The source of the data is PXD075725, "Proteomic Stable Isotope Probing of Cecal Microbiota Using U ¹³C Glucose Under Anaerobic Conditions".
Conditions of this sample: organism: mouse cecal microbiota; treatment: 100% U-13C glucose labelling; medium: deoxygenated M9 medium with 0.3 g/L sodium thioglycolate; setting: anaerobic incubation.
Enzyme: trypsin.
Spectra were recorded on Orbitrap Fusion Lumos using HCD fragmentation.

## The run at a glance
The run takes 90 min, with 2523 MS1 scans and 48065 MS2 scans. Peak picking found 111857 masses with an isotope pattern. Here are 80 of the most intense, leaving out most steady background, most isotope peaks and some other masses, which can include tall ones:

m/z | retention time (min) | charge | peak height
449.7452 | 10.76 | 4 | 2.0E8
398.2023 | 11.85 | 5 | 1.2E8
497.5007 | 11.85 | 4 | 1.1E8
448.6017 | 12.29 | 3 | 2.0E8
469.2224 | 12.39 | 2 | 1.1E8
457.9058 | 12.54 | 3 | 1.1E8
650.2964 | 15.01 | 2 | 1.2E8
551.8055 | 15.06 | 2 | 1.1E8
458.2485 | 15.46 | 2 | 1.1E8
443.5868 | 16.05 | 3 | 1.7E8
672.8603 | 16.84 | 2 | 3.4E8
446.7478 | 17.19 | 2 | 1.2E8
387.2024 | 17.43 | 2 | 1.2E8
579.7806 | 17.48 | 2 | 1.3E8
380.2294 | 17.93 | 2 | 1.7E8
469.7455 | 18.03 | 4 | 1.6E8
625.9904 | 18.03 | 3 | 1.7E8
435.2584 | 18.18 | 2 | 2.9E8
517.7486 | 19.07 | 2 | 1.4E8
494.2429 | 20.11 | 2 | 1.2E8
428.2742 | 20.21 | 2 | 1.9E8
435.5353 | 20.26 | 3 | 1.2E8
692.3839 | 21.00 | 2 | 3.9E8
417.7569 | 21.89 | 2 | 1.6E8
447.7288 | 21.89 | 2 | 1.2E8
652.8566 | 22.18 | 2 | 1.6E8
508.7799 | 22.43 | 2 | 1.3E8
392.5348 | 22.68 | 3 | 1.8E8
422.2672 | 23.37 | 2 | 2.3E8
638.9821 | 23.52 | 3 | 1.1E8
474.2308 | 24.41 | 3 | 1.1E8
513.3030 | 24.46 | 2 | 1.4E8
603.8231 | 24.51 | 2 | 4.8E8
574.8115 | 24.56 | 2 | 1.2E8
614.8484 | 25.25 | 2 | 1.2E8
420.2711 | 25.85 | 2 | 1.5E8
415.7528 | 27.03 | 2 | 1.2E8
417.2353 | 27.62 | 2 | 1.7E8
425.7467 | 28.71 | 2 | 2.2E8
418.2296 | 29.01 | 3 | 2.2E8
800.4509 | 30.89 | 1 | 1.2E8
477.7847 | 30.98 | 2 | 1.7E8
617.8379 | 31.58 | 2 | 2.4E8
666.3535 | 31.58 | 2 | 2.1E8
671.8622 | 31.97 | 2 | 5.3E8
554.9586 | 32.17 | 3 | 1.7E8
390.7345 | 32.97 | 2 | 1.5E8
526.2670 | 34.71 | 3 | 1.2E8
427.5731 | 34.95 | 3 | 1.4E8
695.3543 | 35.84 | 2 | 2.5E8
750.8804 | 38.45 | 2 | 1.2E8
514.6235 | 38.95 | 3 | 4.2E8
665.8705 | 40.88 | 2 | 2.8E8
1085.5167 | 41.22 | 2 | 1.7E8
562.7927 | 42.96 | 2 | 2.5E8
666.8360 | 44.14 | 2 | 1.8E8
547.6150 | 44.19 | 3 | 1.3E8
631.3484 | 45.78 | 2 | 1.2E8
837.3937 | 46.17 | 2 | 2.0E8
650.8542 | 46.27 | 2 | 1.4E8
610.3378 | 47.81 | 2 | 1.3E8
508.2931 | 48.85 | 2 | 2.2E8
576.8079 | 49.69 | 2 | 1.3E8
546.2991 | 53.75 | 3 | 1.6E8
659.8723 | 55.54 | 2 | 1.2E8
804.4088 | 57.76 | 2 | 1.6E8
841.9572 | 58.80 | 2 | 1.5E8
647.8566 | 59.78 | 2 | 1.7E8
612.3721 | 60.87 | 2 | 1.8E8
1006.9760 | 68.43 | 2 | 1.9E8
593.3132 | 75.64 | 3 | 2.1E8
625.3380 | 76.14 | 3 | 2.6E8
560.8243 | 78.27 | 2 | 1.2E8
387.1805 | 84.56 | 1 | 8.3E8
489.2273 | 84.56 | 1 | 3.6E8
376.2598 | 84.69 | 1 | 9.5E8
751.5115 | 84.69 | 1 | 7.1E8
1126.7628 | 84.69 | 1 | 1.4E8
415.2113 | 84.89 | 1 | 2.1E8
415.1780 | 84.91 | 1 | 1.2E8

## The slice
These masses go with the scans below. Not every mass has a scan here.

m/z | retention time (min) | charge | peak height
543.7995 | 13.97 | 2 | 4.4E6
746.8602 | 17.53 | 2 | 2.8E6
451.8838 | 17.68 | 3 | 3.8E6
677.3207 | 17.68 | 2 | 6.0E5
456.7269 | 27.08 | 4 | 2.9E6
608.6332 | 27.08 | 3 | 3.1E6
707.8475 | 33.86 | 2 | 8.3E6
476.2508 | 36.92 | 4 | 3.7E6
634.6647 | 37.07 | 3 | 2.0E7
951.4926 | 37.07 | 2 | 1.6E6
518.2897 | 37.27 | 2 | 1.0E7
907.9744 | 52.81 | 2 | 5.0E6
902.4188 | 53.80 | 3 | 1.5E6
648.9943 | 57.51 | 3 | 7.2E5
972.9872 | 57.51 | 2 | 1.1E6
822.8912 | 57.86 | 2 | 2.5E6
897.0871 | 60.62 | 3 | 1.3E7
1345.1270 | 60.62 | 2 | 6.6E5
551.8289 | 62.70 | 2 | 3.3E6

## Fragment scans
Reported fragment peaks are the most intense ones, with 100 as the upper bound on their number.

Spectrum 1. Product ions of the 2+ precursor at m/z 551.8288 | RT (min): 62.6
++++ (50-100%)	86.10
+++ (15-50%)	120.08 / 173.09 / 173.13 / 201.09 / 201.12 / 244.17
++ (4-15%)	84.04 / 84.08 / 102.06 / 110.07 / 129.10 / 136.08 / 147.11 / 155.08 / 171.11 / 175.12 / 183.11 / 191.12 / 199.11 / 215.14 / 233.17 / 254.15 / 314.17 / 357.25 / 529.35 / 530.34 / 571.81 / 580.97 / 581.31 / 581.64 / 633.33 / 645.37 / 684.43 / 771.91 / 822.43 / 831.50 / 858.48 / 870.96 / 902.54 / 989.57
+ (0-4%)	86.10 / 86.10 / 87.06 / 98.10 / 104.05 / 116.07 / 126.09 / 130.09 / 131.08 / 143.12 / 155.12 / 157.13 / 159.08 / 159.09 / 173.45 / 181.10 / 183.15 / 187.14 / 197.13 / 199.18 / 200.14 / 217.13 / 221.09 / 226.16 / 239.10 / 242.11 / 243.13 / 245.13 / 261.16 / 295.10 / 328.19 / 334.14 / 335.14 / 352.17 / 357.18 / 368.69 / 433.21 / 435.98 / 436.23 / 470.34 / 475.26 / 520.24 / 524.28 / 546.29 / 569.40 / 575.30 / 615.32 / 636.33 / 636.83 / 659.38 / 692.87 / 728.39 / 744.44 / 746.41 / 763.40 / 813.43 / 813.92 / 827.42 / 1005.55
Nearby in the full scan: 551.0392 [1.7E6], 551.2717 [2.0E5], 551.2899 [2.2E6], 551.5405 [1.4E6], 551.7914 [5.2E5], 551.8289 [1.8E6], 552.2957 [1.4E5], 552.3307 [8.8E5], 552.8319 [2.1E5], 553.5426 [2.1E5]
Best hit: ISAFDVILPK
Reliability: 99%
Fragment assignments:
m/z 84.08: K-NH3 immonium
m/z 86.10: L/I immonium
m/z 120.08: F immonium
m/z 129.10: y1-H2O
m/z 130.09: y1-NH3
m/z 131.08: internal SA-CO
m/z 147.11: y1
m/z 159.08: internal SA
m/z 173.13: a2
m/z 183.11: b2-H2O
m/z 201.12: b2
m/z 226.16: y2-H2O
m/z 244.17: y2
m/z 254.15: b3-H2O
m/z 328.19: internal DVI
m/z 334.14: internal AFD
m/z 357.25: y3
m/z 433.21: internal AFDV
m/z 470.34: y4
m/z 475.26: internal FDVI
m/z 569.40: y5
m/z 615.32: b6-H2O
m/z 633.33: b6
m/z 684.43: y6
m/z 746.41: b7
m/z 831.50: y7
m/z 902.54: y8
m/z 989.57: y9
Likely also present: AEIFPTSALEHFNVDNLKR/4 at m/z 551.04, with y1 175.12, b2 201.09, b3 314.17, y4 530.34, y5 645.37, y6 744.44, y7 858.48, y8 1005.55

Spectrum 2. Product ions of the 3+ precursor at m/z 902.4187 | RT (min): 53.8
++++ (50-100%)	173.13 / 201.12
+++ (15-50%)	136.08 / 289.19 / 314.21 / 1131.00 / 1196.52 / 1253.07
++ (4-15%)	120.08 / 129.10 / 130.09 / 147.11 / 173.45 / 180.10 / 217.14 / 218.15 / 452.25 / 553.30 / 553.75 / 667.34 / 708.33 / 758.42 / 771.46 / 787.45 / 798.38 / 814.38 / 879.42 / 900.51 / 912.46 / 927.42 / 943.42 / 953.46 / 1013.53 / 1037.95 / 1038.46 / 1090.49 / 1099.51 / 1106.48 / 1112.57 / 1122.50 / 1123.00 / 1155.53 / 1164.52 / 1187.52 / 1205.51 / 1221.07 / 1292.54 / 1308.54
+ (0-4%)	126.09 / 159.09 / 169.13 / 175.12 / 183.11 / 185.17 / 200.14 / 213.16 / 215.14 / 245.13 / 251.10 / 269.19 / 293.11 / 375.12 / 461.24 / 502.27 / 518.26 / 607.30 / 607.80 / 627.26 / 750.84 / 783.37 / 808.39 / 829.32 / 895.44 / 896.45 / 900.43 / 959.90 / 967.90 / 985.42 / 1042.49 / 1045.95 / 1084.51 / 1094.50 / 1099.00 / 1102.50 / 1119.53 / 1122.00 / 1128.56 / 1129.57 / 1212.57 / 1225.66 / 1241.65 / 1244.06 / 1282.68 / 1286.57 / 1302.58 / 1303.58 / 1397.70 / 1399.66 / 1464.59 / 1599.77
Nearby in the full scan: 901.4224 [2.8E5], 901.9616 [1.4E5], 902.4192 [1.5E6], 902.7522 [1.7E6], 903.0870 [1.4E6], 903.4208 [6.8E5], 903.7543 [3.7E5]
Best hit: not identified

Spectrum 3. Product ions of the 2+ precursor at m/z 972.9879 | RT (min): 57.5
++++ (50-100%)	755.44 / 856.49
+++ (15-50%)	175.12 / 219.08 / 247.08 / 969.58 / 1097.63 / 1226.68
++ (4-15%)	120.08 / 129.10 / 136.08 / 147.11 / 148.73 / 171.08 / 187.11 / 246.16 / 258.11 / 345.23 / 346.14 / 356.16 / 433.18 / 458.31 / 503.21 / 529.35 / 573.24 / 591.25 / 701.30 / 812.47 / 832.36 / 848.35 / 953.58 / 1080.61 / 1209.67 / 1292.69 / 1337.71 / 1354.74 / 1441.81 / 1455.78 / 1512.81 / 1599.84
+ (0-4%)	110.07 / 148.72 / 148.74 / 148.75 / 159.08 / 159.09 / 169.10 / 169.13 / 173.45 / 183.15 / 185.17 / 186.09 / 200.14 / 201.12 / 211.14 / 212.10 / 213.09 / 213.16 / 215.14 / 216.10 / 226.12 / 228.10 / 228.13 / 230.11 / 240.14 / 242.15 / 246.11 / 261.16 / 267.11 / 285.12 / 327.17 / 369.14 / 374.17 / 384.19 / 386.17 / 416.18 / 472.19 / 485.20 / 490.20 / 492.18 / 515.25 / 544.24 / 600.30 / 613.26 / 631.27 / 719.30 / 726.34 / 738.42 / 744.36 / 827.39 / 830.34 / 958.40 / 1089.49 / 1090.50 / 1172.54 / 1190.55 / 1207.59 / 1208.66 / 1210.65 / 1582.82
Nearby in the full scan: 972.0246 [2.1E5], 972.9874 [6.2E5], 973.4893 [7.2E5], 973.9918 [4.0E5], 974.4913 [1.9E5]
Best hit: DMVSGTQEQLTPEALVAR
Reliability: 99%
Fragment assignments:
m/z 159.08: internal GT
m/z 169.10: internal VS-H2O
m/z 175.12: y1
m/z 185.17: internal LV-CO
m/z 187.11: internal VS
m/z 212.10: internal TQ-H2O
m/z 213.16: internal LV
m/z 215.14: internal LT
m/z 219.08: a2
m/z 228.10: internal SGT-H2O
m/z 230.11: internal TQ
m/z 242.15: internal QL
m/z 246.11: internal SGT
m/z 246.16: y2
m/z 247.08: b2
m/z 258.11: internal QE
m/z 345.23: y3
m/z 346.14: b3
m/z 374.17: internal SGTQ
m/z 386.17: internal QEQ
m/z 416.18: internal GTQE
m/z 433.18: b4
m/z 458.31: y4
m/z 472.19: b5-H2O
m/z 490.20: b5
m/z 529.35: y5
m/z 573.24: b6-H2O
m/z 591.25: b6
m/z 701.30: b7-H2O
m/z 719.30: b7
m/z 738.42: y7-NH3
m/z 755.44: y7
m/z 830.34: b8-H2O
m/z 848.35: b8
m/z 856.49: y8
m/z 958.40: b9-H2O
m/z 969.58: y9
m/z 1080.61: y10-NH3
m/z 1089.49: b10
m/z 1090.50: b10 iso1
m/z 1097.63: y10
m/z 1172.54: b11-H2O
m/z 1190.55: b11
m/z 1208.66: y11-H2O
m/z 1209.67: y11-H2O iso1
m/z 1226.68: y11
m/z 1337.71: y12-NH3
m/z 1354.74: y12
m/z 1455.78: y13
m/z 1512.81: y14
m/z 1582.82: y15-NH3
m/z 1599.84: y15

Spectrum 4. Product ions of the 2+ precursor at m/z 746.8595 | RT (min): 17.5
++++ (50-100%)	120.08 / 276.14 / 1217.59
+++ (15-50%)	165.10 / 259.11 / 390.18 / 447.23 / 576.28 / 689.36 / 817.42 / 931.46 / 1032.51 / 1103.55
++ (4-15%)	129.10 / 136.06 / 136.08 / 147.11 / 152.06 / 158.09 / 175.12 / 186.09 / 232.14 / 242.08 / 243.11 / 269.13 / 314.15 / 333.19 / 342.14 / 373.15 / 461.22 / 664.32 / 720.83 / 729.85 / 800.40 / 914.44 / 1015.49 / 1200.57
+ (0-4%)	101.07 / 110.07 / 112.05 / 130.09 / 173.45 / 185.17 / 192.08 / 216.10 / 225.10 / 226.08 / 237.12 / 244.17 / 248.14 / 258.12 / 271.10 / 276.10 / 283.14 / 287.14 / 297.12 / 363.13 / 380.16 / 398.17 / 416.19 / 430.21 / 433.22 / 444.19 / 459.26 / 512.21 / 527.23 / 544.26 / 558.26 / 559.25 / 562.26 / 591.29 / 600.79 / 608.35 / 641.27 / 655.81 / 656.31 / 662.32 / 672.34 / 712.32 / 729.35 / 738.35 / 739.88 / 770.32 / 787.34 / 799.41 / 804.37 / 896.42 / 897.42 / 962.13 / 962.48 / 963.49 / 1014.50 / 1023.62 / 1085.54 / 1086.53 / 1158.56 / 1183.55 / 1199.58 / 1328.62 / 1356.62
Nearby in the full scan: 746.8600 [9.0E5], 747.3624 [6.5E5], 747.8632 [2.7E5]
Best hit: FQNATNQLENTGR
Reliability: 99%
Fragment assignments:
m/z 101.07: Q immonium
m/z 120.08: F immonium
m/z 158.09: y1-NH3
m/z 175.12: y1
m/z 186.09: internal NA
m/z 216.10: internal TN
m/z 232.14: y2
m/z 243.11: internal QN
m/z 248.14: a2
m/z 258.12: b2-H2O
m/z 259.11: b2-NH3
m/z 269.13: internal NAT-H2O
m/z 276.14: b2
m/z 287.14: internal NAT
m/z 314.15: internal QNA
m/z 333.19: y3
m/z 373.15: b3-NH3
m/z 390.18: b3
m/z 430.21: y4-NH3
m/z 433.22: a4
m/z 444.19: b4-NH3
m/z 447.23: y4
m/z 461.22: b4
m/z 544.26: b5-H2O
m/z 558.26: y5-H2O
m/z 559.25: y5-NH3
m/z 562.26: b5
m/z 576.28: y5
m/z 600.79: y11-NH3^2+
m/z 664.32: y12-H2O^2+
m/z 672.34: y6-NH3
m/z 689.36: y6
m/z 738.35: parent-NH3^2+
m/z 787.34: b7-NH3
m/z 799.41: y7-H2O
m/z 800.40: y7-NH3
m/z 804.37: b7
m/z 817.42: y7
m/z 914.44: y8-NH3
m/z 931.46: y8
m/z 1014.50: y9-H2O
m/z 1015.49: y9-NH3
m/z 1032.51: y9
m/z 1085.54: y10-H2O
m/z 1086.53: y10-NH3
m/z 1103.55: y10
m/z 1199.58: y11-H2O
m/z 1200.57: y11-NH3
m/z 1217.59: y11
m/z 1328.62: y12-NH3

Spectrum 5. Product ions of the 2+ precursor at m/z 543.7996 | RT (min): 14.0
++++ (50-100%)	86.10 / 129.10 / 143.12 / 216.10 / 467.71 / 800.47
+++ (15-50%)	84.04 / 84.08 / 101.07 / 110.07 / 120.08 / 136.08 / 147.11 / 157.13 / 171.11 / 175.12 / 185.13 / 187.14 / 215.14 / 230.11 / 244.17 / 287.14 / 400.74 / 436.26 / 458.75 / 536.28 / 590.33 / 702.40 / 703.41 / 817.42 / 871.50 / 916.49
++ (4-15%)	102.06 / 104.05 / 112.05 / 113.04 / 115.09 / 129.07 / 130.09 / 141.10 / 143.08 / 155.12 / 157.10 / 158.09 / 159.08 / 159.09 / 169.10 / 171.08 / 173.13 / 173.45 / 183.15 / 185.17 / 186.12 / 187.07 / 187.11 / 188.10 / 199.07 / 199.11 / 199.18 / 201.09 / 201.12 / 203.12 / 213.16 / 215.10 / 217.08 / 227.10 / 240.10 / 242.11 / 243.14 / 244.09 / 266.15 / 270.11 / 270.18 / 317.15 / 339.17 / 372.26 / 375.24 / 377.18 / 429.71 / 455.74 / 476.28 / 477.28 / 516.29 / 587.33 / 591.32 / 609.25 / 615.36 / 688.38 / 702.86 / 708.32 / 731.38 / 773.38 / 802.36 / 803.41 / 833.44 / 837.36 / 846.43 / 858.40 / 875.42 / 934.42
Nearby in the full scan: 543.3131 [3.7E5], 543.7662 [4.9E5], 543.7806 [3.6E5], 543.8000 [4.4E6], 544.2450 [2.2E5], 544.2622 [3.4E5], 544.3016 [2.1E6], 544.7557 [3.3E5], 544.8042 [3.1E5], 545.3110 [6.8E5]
Best hit: TNAPLNTVTR
Reliability: 99%
Fragment assignments:
m/z 86.10: L/I immonium
m/z 158.09: y1-NH3
m/z 175.12: y1
m/z 188.10: a2
m/z 199.07: b2-NH3
m/z 216.10: b2
m/z 270.11: b3-NH3
m/z 287.14: b3
m/z 375.24: y3
m/z 400.74: y7^2+
m/z 436.26: y8^2+
m/z 476.28: y4
m/z 590.33: y5
m/z 703.41: y6
m/z 800.47: y7
m/z 871.50: y8

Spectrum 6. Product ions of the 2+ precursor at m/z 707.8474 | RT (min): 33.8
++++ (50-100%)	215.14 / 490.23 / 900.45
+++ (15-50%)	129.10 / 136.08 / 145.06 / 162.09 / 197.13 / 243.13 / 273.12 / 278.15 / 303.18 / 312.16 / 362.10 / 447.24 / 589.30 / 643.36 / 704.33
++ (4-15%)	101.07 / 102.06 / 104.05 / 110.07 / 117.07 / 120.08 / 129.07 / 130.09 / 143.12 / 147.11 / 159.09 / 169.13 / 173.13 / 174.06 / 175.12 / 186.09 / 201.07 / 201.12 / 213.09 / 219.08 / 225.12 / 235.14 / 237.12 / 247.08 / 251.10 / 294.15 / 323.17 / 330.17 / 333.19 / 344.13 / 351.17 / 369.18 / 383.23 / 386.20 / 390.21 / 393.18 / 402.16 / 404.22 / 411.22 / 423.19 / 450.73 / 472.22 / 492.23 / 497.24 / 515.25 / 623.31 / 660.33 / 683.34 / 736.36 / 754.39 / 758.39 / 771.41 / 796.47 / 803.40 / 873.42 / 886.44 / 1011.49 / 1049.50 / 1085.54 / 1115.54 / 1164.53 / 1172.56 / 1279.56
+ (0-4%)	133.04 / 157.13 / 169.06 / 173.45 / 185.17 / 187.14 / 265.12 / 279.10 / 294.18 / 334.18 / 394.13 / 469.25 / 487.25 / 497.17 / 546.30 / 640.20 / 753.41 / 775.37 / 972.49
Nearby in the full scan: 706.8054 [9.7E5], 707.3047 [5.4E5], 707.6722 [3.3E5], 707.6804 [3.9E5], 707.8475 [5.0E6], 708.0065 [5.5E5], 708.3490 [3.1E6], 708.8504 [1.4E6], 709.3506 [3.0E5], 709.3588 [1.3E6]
Best hit: EISGQPVDVPDMK
Reliability: 99%
Fragment assignments:
m/z 101.07: Q immonium
m/z 102.06: a1
m/z 104.05: M immonium
m/z 117.07: internal SG-CO
m/z 129.10: y1-H2O
m/z 130.09: y1-NH3
m/z 145.06: internal SG
m/z 147.11: y1
m/z 169.13: internal PV-CO
m/z 173.13: internal IS-CO
m/z 186.09: internal GQ
m/z 197.13: internal PV
m/z 201.12: internal IS
m/z 213.09: internal PD
m/z 215.14: a2
m/z 219.08: internal DM-CO
m/z 225.12: b2-H2O
m/z 243.13: b2
m/z 247.08: internal DM
m/z 273.12: internal SGQ
m/z 278.15: y2
m/z 312.16: b3-H2O
m/z 330.17: b3
m/z 344.13: internal PDM
m/z 369.18: b4-H2O
m/z 386.20: internal ISGQ
m/z 393.18: y3
m/z 411.22: internal PVDV
m/z 450.73: y8^2+
m/z 472.22: y4-H2O
m/z 487.25: a5
m/z 490.23: y4
m/z 497.24: b5-H2O
m/z 515.25: b5
m/z 589.30: y5
m/z 623.31: internal PVDVPD
m/z 704.33: y6
m/z 803.40: y7
m/z 900.45: y8
m/z 1011.49: y9-NH3
m/z 1085.54: y10
m/z 1172.56: y11

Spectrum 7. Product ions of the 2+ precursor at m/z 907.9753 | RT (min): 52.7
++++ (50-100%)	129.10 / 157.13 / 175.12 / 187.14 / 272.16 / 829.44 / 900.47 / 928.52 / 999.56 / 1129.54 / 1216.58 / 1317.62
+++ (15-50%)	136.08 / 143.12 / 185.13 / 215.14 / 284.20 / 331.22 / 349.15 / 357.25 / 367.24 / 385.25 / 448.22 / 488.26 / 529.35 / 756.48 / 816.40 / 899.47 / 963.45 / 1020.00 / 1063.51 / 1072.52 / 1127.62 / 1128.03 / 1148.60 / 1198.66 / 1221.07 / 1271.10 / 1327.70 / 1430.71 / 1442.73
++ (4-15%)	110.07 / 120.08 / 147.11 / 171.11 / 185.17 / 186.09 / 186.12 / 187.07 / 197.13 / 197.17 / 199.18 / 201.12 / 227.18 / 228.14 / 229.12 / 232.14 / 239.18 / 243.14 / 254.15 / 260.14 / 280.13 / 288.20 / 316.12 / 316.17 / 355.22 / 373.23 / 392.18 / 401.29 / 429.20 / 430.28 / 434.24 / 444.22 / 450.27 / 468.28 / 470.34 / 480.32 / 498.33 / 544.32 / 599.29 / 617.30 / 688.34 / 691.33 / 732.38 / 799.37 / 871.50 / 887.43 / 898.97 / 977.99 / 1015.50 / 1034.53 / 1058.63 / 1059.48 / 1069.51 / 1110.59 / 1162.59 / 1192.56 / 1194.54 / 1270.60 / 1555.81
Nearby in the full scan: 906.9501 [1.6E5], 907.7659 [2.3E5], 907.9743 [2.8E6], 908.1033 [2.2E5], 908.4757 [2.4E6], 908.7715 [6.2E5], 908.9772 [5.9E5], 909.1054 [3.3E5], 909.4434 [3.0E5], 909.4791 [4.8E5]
Best hit: TIGILTSGGDAPGMNAAIR
Reliability: 99%
Fragment assignments:
m/z 143.12: internal IG-CO
m/z 157.13: internal AI-CO
m/z 171.11: internal IG
m/z 175.12: y1
m/z 185.13: internal AI
m/z 186.09: internal NA
m/z 187.07: internal DA
m/z 187.14: a2
m/z 197.13: b2-H2O
m/z 199.18: internal IL-CO
m/z 215.14: b2
m/z 227.18: internal IL
m/z 254.15: b3-H2O
m/z 272.16: b3
m/z 284.20: internal IGI
m/z 288.20: y2
m/z 357.25: a4
m/z 367.24: b4-H2O
m/z 385.25: b4
m/z 430.28: y4
m/z 470.34: a5
m/z 480.32: b5-H2O
m/z 498.33: b5
m/z 544.32: y5
m/z 732.38: y7
m/z 829.44: y8
m/z 898.97: parent-H2O^2+
m/z 899.47: parent-NH3^2+
m/z 900.47: y9
m/z 1015.50: y10
m/z 1072.52: y11
m/z 1129.54: y12
m/z 1216.58: y13
m/z 1317.62: y14
m/z 1430.71: y15

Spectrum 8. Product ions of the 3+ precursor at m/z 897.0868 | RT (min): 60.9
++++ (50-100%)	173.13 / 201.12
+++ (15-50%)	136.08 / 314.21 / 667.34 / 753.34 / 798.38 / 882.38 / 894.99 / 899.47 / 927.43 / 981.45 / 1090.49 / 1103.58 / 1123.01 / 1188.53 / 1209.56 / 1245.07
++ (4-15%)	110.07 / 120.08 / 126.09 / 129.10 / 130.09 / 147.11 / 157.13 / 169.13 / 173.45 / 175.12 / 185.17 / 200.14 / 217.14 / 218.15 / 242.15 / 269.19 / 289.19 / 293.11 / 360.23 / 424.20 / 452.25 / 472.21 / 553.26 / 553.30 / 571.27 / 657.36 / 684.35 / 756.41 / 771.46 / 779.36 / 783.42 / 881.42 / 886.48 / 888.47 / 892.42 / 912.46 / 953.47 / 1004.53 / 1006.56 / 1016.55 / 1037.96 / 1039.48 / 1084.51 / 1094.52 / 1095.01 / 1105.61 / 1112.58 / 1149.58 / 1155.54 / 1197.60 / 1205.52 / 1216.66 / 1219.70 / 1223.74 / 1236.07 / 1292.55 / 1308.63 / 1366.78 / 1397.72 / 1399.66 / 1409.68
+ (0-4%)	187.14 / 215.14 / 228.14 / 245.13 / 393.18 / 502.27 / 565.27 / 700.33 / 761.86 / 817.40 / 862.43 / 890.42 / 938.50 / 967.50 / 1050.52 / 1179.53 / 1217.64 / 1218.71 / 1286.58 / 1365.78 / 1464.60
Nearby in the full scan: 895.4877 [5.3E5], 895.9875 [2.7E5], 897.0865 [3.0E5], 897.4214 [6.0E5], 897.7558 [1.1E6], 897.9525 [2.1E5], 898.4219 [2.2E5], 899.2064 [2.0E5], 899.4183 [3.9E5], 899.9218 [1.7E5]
Best hit: none found

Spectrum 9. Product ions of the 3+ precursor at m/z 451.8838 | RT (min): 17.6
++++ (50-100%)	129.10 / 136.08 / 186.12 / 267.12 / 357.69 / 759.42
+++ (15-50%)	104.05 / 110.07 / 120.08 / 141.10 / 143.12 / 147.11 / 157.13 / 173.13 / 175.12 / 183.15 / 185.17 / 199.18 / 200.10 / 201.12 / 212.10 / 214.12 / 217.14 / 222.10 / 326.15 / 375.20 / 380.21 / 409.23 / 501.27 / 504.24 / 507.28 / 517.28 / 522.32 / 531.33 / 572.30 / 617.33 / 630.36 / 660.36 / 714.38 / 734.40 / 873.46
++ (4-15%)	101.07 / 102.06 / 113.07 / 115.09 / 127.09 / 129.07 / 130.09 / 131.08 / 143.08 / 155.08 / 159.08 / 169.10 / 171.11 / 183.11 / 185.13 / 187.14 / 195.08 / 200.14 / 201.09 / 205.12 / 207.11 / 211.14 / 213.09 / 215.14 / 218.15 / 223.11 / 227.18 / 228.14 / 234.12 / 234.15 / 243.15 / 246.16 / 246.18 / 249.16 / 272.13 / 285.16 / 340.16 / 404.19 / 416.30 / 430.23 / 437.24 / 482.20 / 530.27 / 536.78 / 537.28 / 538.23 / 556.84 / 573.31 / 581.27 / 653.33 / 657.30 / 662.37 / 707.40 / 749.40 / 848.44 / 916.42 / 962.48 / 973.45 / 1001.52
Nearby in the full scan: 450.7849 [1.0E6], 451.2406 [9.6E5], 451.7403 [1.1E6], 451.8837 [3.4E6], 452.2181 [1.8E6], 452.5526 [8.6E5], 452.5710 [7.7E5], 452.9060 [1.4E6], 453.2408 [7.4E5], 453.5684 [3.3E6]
Best hit: MYPNNPDLPHR
Reliability: 99%
Fragment assignments:
m/z 104.05: M immonium
m/z 110.07: H immonium
m/z 136.08: Y immonium
m/z 175.12: y1
m/z 205.12: y3^2+
m/z 267.12: a2
m/z 326.15: internal PNN
m/z 409.23: y3
m/z 522.32: y4
m/z 530.27: y9^2+
m/z 538.23: internal PNNPD
m/z 734.40: y6
m/z 848.44: y7
m/z 962.48: y8

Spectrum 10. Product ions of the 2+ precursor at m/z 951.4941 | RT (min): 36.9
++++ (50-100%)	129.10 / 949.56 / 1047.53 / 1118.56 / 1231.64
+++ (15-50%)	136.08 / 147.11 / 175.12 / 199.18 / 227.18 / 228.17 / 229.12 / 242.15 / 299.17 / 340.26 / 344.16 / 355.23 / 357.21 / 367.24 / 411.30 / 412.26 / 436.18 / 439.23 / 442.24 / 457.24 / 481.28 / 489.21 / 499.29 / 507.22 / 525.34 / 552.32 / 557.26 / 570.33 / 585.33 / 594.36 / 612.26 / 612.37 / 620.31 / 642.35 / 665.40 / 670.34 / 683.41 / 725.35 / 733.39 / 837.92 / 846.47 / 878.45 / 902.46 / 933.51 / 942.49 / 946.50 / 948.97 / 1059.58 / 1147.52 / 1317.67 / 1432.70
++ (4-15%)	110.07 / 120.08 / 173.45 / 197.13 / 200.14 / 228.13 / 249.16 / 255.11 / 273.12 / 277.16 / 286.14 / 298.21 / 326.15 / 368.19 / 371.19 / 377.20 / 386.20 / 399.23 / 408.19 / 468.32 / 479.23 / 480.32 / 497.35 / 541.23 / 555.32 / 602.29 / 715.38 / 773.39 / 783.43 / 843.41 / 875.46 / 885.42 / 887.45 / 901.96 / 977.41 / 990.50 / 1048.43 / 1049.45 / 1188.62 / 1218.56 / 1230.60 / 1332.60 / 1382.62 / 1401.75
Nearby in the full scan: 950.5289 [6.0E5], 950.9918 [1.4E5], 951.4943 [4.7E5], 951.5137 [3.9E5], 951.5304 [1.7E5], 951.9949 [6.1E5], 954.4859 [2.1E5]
Best hit: VKEIDEELANLRDTEK
Reliability: 99%
Fragment assignments:
m/z 129.10: y1-H2O
m/z 147.11: y1
m/z 228.17: b2
m/z 357.21: b3
m/z 377.20: y3
m/z 585.33: b5
m/z 773.39: y13^2+
m/z 837.92: y14^2+
m/z 843.41: b7
m/z 875.46: y7
m/z 878.45: b15^2+
m/z 901.96: y15^2+
m/z 902.46: y15^2+ iso1
m/z 942.49: parent-H2O^2+
m/z 946.50: y8
m/z 1059.58: y9
m/z 1188.62: y10
m/z 1317.67: y11
m/z 1432.70: y12
Likely also present: AAVEEGIIAGGGSAYIHASK/2 at m/z 950.99, with b3 242.15, b4 371.19, y4 442.24, y5 555.32, b6 557.26, b7 670.34, b8 783.43, y10 990.50, y11 1047.53, y12 1118.56, y13 1231.64, y15 1401.75

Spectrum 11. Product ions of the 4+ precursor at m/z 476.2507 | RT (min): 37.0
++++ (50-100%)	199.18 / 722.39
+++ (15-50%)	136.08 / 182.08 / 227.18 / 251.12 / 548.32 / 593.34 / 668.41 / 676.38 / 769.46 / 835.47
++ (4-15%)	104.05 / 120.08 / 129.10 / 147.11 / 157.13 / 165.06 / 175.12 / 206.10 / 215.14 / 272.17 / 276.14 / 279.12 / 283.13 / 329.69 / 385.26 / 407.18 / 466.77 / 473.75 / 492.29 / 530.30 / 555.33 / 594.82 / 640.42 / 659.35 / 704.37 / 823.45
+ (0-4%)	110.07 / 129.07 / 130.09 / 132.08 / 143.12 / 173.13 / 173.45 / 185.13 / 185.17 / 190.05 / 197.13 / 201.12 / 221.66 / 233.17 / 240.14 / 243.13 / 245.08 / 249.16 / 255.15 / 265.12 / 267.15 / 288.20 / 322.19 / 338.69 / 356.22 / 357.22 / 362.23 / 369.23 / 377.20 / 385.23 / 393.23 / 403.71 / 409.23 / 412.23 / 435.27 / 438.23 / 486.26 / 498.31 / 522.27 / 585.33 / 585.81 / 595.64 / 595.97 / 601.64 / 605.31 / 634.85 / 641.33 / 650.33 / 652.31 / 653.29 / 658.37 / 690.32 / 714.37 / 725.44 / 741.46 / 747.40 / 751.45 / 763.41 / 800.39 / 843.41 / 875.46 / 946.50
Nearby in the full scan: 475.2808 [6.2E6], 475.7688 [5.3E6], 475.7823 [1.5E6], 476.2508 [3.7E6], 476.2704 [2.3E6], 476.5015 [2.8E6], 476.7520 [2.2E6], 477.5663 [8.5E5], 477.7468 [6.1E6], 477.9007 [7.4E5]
Same neutral mass as scan 10, at another charge and at about the same time. Recurring here: scan 10's b3, b5, b7, y1, y3, y7 and y8.
Best hit: VKEIDEELANLRDTEK
Reliability: 90%
Fragment assignments:
m/z 129.10: y1-H2O
m/z 130.09: y1-NH3
m/z 147.11: y1
m/z 357.22: b3
m/z 377.20: y3
m/z 438.23: y7^2+
m/z 473.75: y8^2+
m/z 530.30: y9^2+
m/z 585.33: b5
m/z 585.81: y10-H2O^2+
m/z 594.82: y10^2+
m/z 601.64: y15^3+
m/z 650.33: y11-H2O^2+
m/z 714.37: b6
m/z 843.41: b7
m/z 875.46: y7
m/z 946.50: y8

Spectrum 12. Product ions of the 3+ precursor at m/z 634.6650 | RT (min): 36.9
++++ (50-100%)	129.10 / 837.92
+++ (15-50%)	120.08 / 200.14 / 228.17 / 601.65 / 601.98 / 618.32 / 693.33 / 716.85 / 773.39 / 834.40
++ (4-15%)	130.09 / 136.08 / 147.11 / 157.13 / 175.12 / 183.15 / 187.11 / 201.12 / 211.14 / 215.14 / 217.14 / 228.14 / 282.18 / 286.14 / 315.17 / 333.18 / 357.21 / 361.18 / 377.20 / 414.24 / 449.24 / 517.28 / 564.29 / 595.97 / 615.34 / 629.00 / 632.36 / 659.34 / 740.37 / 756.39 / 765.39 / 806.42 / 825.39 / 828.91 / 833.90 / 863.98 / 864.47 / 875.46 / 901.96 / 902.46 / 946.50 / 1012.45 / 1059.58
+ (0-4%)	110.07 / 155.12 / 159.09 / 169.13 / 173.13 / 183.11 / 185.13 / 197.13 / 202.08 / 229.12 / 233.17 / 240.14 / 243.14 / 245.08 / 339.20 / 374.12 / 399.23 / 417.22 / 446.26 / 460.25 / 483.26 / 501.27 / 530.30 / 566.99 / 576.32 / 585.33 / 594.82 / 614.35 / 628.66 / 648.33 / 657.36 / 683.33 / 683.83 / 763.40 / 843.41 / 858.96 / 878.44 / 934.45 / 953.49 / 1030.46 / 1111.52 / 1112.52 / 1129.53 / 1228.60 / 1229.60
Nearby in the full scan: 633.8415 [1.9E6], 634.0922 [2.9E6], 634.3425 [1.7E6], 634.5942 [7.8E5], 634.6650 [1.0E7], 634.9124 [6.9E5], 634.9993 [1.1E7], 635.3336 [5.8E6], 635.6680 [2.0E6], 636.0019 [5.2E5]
Same neutral mass as scan 10, at another charge and at about the same time. Shared peaks include scan 10's y1, y3, y7, y8, y9, y13^2+, y14^2+ and y15^2+.
Best hit: VKEIDEELANLRDTEK
Reliability: 99%
Fragment assignments:
m/z 129.10: y1-H2O
m/z 130.09: y1-NH3
m/z 147.11: y1
m/z 211.14: b2-NH3
m/z 228.17: b2
m/z 339.20: b3-H2O
m/z 357.21: b3
m/z 374.12: internal DEE
m/z 377.20: y3
m/z 530.30: y9^2+
m/z 585.33: b5
m/z 594.82: y10^2+
m/z 601.65: y15^3+
m/z 601.98: y15^3+ iso1
m/z 628.66: parent-H2O^3+
m/z 629.00: parent-NH3^3+
m/z 648.33: y5
m/z 659.34: y11^2+
m/z 716.85: y12^2+
m/z 763.40: b13^2+
m/z 773.39: y13^2+
m/z 825.39: b7-H2O
m/z 828.91: y14-H2O^2+
m/z 837.92: y14^2+
m/z 843.41: b7
m/z 875.46: y7
m/z 878.44: b15^2+
m/z 901.96: y15^2+
m/z 902.46: y15^2+ iso1
m/z 946.50: y8
m/z 1059.58: y9

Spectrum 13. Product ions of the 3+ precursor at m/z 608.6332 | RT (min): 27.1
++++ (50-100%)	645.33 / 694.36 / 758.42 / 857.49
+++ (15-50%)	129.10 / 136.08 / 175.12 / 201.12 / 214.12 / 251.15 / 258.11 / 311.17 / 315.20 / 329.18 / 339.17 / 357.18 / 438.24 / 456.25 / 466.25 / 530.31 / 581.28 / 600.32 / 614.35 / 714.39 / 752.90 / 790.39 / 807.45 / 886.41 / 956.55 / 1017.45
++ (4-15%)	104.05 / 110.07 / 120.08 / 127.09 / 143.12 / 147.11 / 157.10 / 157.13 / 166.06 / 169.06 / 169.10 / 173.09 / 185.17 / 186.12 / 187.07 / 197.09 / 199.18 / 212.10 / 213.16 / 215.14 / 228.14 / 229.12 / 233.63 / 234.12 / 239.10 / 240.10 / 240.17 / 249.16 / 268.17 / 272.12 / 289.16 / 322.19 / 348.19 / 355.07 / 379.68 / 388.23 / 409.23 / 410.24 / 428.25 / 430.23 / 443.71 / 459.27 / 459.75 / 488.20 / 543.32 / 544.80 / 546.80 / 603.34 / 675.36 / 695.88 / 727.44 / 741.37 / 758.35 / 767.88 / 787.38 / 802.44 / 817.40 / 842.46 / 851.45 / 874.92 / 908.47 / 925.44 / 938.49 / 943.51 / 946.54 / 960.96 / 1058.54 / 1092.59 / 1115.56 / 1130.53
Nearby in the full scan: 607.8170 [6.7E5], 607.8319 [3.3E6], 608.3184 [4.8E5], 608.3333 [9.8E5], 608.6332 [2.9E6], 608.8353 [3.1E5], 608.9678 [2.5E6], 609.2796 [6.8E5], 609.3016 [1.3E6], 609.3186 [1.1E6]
Best hit: IHAYTGDQMILDGPHR
Reliability: 99%
Fragment assignments:
m/z 104.05: M immonium
m/z 110.07: H immonium
m/z 136.08: Y immonium
m/z 175.12: y1
m/z 233.63: y4^2+
m/z 234.12: b4-H2O^2+
m/z 251.15: b2
m/z 322.19: b3
m/z 379.68: b7^2+
m/z 409.23: y3
m/z 443.71: b8^2+
m/z 466.25: y4
m/z 581.28: y5
m/z 694.36: y6
m/z 758.35: b7
m/z 787.38: y14^2+
m/z 807.45: y7
m/z 886.41: b8
m/z 938.49: y8
m/z 1017.45: b9
m/z 1130.53: b10

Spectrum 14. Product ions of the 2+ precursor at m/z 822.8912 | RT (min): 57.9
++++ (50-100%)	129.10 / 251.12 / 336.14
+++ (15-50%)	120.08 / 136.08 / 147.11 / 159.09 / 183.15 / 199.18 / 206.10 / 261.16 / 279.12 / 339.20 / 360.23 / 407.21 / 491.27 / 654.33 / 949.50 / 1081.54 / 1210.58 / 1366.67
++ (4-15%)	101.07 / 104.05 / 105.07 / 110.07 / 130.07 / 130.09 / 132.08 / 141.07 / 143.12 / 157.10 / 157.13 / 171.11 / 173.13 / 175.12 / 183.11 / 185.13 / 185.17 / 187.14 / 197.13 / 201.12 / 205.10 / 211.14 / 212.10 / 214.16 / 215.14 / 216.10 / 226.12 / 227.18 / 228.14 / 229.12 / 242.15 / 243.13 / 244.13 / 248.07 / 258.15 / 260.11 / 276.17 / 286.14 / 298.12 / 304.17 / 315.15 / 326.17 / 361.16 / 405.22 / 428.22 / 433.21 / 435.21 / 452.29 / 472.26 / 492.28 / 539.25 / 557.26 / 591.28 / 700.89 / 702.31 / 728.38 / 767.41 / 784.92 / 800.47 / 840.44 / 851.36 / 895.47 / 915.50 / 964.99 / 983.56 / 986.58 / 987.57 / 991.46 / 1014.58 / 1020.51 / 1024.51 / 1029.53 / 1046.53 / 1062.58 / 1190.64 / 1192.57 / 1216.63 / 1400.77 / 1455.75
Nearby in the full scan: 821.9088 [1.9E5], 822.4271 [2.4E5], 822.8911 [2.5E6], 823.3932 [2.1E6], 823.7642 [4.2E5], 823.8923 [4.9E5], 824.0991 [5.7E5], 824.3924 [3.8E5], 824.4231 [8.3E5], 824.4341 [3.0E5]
Best hit: MFGVEGEQLYMVNK
Reliability: 99%
Fragment assignments:
m/z 101.07: Q immonium
m/z 104.05: M immonium
m/z 120.08: F immonium
m/z 129.10: y1-H2O
m/z 130.09: y1-NH3
m/z 136.08: Y immonium
m/z 147.11: y1
m/z 157.10: internal GV
m/z 201.12: internal VE-CO
m/z 205.10: internal FG
m/z 214.16: internal QL-CO
m/z 229.12: internal VE
m/z 242.15: internal QL
m/z 244.13: y2-NH3
m/z 251.12: a2
m/z 261.16: y2
m/z 279.12: b2
m/z 286.14: internal GVE
m/z 304.17: internal FGV
m/z 336.14: b3
m/z 360.23: y3
m/z 405.22: internal QLY
m/z 407.21: a4
m/z 428.22: internal GEQL
m/z 433.21: internal FGVE
m/z 435.21: b4
m/z 491.27: y4
m/z 654.33: y5
m/z 767.41: y6
m/z 895.47: y7
m/z 991.46: b9
m/z 1024.51: y8
m/z 1081.54: y9
m/z 1192.57: y10-H2O
m/z 1210.58: y10
m/z 1366.67: y12

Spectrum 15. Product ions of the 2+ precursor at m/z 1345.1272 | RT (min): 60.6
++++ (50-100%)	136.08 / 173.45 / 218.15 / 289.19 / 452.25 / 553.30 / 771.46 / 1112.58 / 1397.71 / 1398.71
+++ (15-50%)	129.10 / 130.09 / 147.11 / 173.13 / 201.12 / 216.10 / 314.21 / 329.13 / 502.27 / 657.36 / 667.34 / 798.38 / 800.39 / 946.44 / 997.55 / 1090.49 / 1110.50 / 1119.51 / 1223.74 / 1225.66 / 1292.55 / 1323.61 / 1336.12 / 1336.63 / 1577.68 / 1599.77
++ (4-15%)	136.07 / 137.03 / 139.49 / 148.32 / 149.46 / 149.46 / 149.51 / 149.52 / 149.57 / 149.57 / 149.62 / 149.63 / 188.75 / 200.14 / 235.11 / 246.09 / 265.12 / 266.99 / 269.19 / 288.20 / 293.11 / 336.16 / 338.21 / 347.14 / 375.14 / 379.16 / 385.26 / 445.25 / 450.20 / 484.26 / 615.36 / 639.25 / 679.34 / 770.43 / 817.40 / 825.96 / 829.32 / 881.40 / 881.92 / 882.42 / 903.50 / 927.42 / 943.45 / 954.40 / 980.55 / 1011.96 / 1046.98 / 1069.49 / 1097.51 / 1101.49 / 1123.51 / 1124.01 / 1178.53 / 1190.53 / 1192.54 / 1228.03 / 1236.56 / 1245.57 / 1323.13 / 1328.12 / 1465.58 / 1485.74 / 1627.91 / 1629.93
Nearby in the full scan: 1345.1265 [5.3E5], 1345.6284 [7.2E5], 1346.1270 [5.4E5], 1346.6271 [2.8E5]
Best hit: unassigned

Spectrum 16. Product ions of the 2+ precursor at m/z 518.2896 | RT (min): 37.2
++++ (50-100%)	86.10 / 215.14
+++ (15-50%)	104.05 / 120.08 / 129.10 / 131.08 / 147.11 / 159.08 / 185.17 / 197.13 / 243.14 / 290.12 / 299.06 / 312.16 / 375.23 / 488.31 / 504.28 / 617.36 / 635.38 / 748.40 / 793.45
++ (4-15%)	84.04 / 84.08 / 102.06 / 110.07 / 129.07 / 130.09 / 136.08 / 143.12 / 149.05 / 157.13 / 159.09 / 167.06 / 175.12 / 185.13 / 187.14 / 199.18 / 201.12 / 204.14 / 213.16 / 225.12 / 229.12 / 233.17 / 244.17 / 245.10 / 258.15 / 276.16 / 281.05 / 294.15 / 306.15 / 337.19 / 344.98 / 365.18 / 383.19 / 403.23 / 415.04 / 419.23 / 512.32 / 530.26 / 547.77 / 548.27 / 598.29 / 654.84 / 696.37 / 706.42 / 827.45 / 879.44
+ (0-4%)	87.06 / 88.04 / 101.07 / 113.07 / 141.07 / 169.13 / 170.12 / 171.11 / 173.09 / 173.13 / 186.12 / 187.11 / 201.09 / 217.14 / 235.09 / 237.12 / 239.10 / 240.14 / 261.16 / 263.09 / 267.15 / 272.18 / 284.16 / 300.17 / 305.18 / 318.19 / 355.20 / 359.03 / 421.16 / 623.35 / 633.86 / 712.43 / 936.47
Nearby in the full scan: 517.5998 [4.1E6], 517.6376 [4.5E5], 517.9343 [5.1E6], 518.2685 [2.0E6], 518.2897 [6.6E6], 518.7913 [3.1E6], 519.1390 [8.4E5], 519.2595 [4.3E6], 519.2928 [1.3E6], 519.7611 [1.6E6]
Best hit: EISAFIVEK
Reliability: 99%
Fragment assignments:
m/z 84.04: E-H2O immonium
m/z 84.08: K-NH3 immonium
m/z 86.10: L/I immonium
m/z 102.06: a1
m/z 120.08: F immonium
m/z 129.10: y1-H2O
m/z 130.09: y1-NH3
m/z 131.08: internal SA-CO
m/z 141.07: internal SA-H2O
m/z 147.11: y1
m/z 159.08: internal SA
m/z 173.13: internal IS-CO
m/z 185.17: internal IV-CO
m/z 201.12: internal IS
m/z 213.16: internal IV
m/z 215.14: a2
m/z 225.12: b2-H2O
m/z 229.12: internal VE
m/z 233.17: internal FI-CO
m/z 243.14: b2
m/z 258.15: y2-H2O
m/z 261.16: internal FI
m/z 276.16: y2
m/z 306.15: internal SAF
m/z 312.16: b3-H2O
m/z 318.19: y5^2+
m/z 375.23: y3
m/z 383.19: b4-H2O
m/z 419.23: internal ISAF
m/z 488.31: y4
m/z 530.26: b5-H2O
m/z 548.27: b5
m/z 617.36: y5-H2O
m/z 635.38: y5
m/z 706.42: y6
m/z 793.45: y7

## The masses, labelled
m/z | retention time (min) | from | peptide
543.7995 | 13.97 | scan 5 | TNAPLNTVTR
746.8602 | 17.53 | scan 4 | FQNATNQLENTGR
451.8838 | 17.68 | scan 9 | MYPNNPDLPHR
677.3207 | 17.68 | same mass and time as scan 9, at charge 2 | MYPNNPDLPHR
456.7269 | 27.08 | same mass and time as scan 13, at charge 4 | IHAYTGDQMILDGPHR
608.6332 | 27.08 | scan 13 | IHAYTGDQMILDGPHR
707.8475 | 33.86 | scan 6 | EISGQPVDVPDMK
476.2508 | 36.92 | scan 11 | VKEIDEELANLRDTEK
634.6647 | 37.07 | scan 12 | VKEIDEELANLRDTEK
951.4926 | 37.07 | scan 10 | VKEIDEELANLRDTEK
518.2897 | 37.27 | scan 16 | EISAFIVEK
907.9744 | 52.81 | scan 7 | TIGILTSGGDAPGMNAAIR
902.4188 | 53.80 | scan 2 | unknown
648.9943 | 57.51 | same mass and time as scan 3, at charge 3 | DMVSGTQEQLTPEALVAR
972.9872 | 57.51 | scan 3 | DMVSGTQEQLTPEALVAR
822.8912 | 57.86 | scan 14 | MFGVEGEQLYMVNK
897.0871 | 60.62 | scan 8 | unknown
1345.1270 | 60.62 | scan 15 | unknown
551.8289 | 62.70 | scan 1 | ISAFDVILPK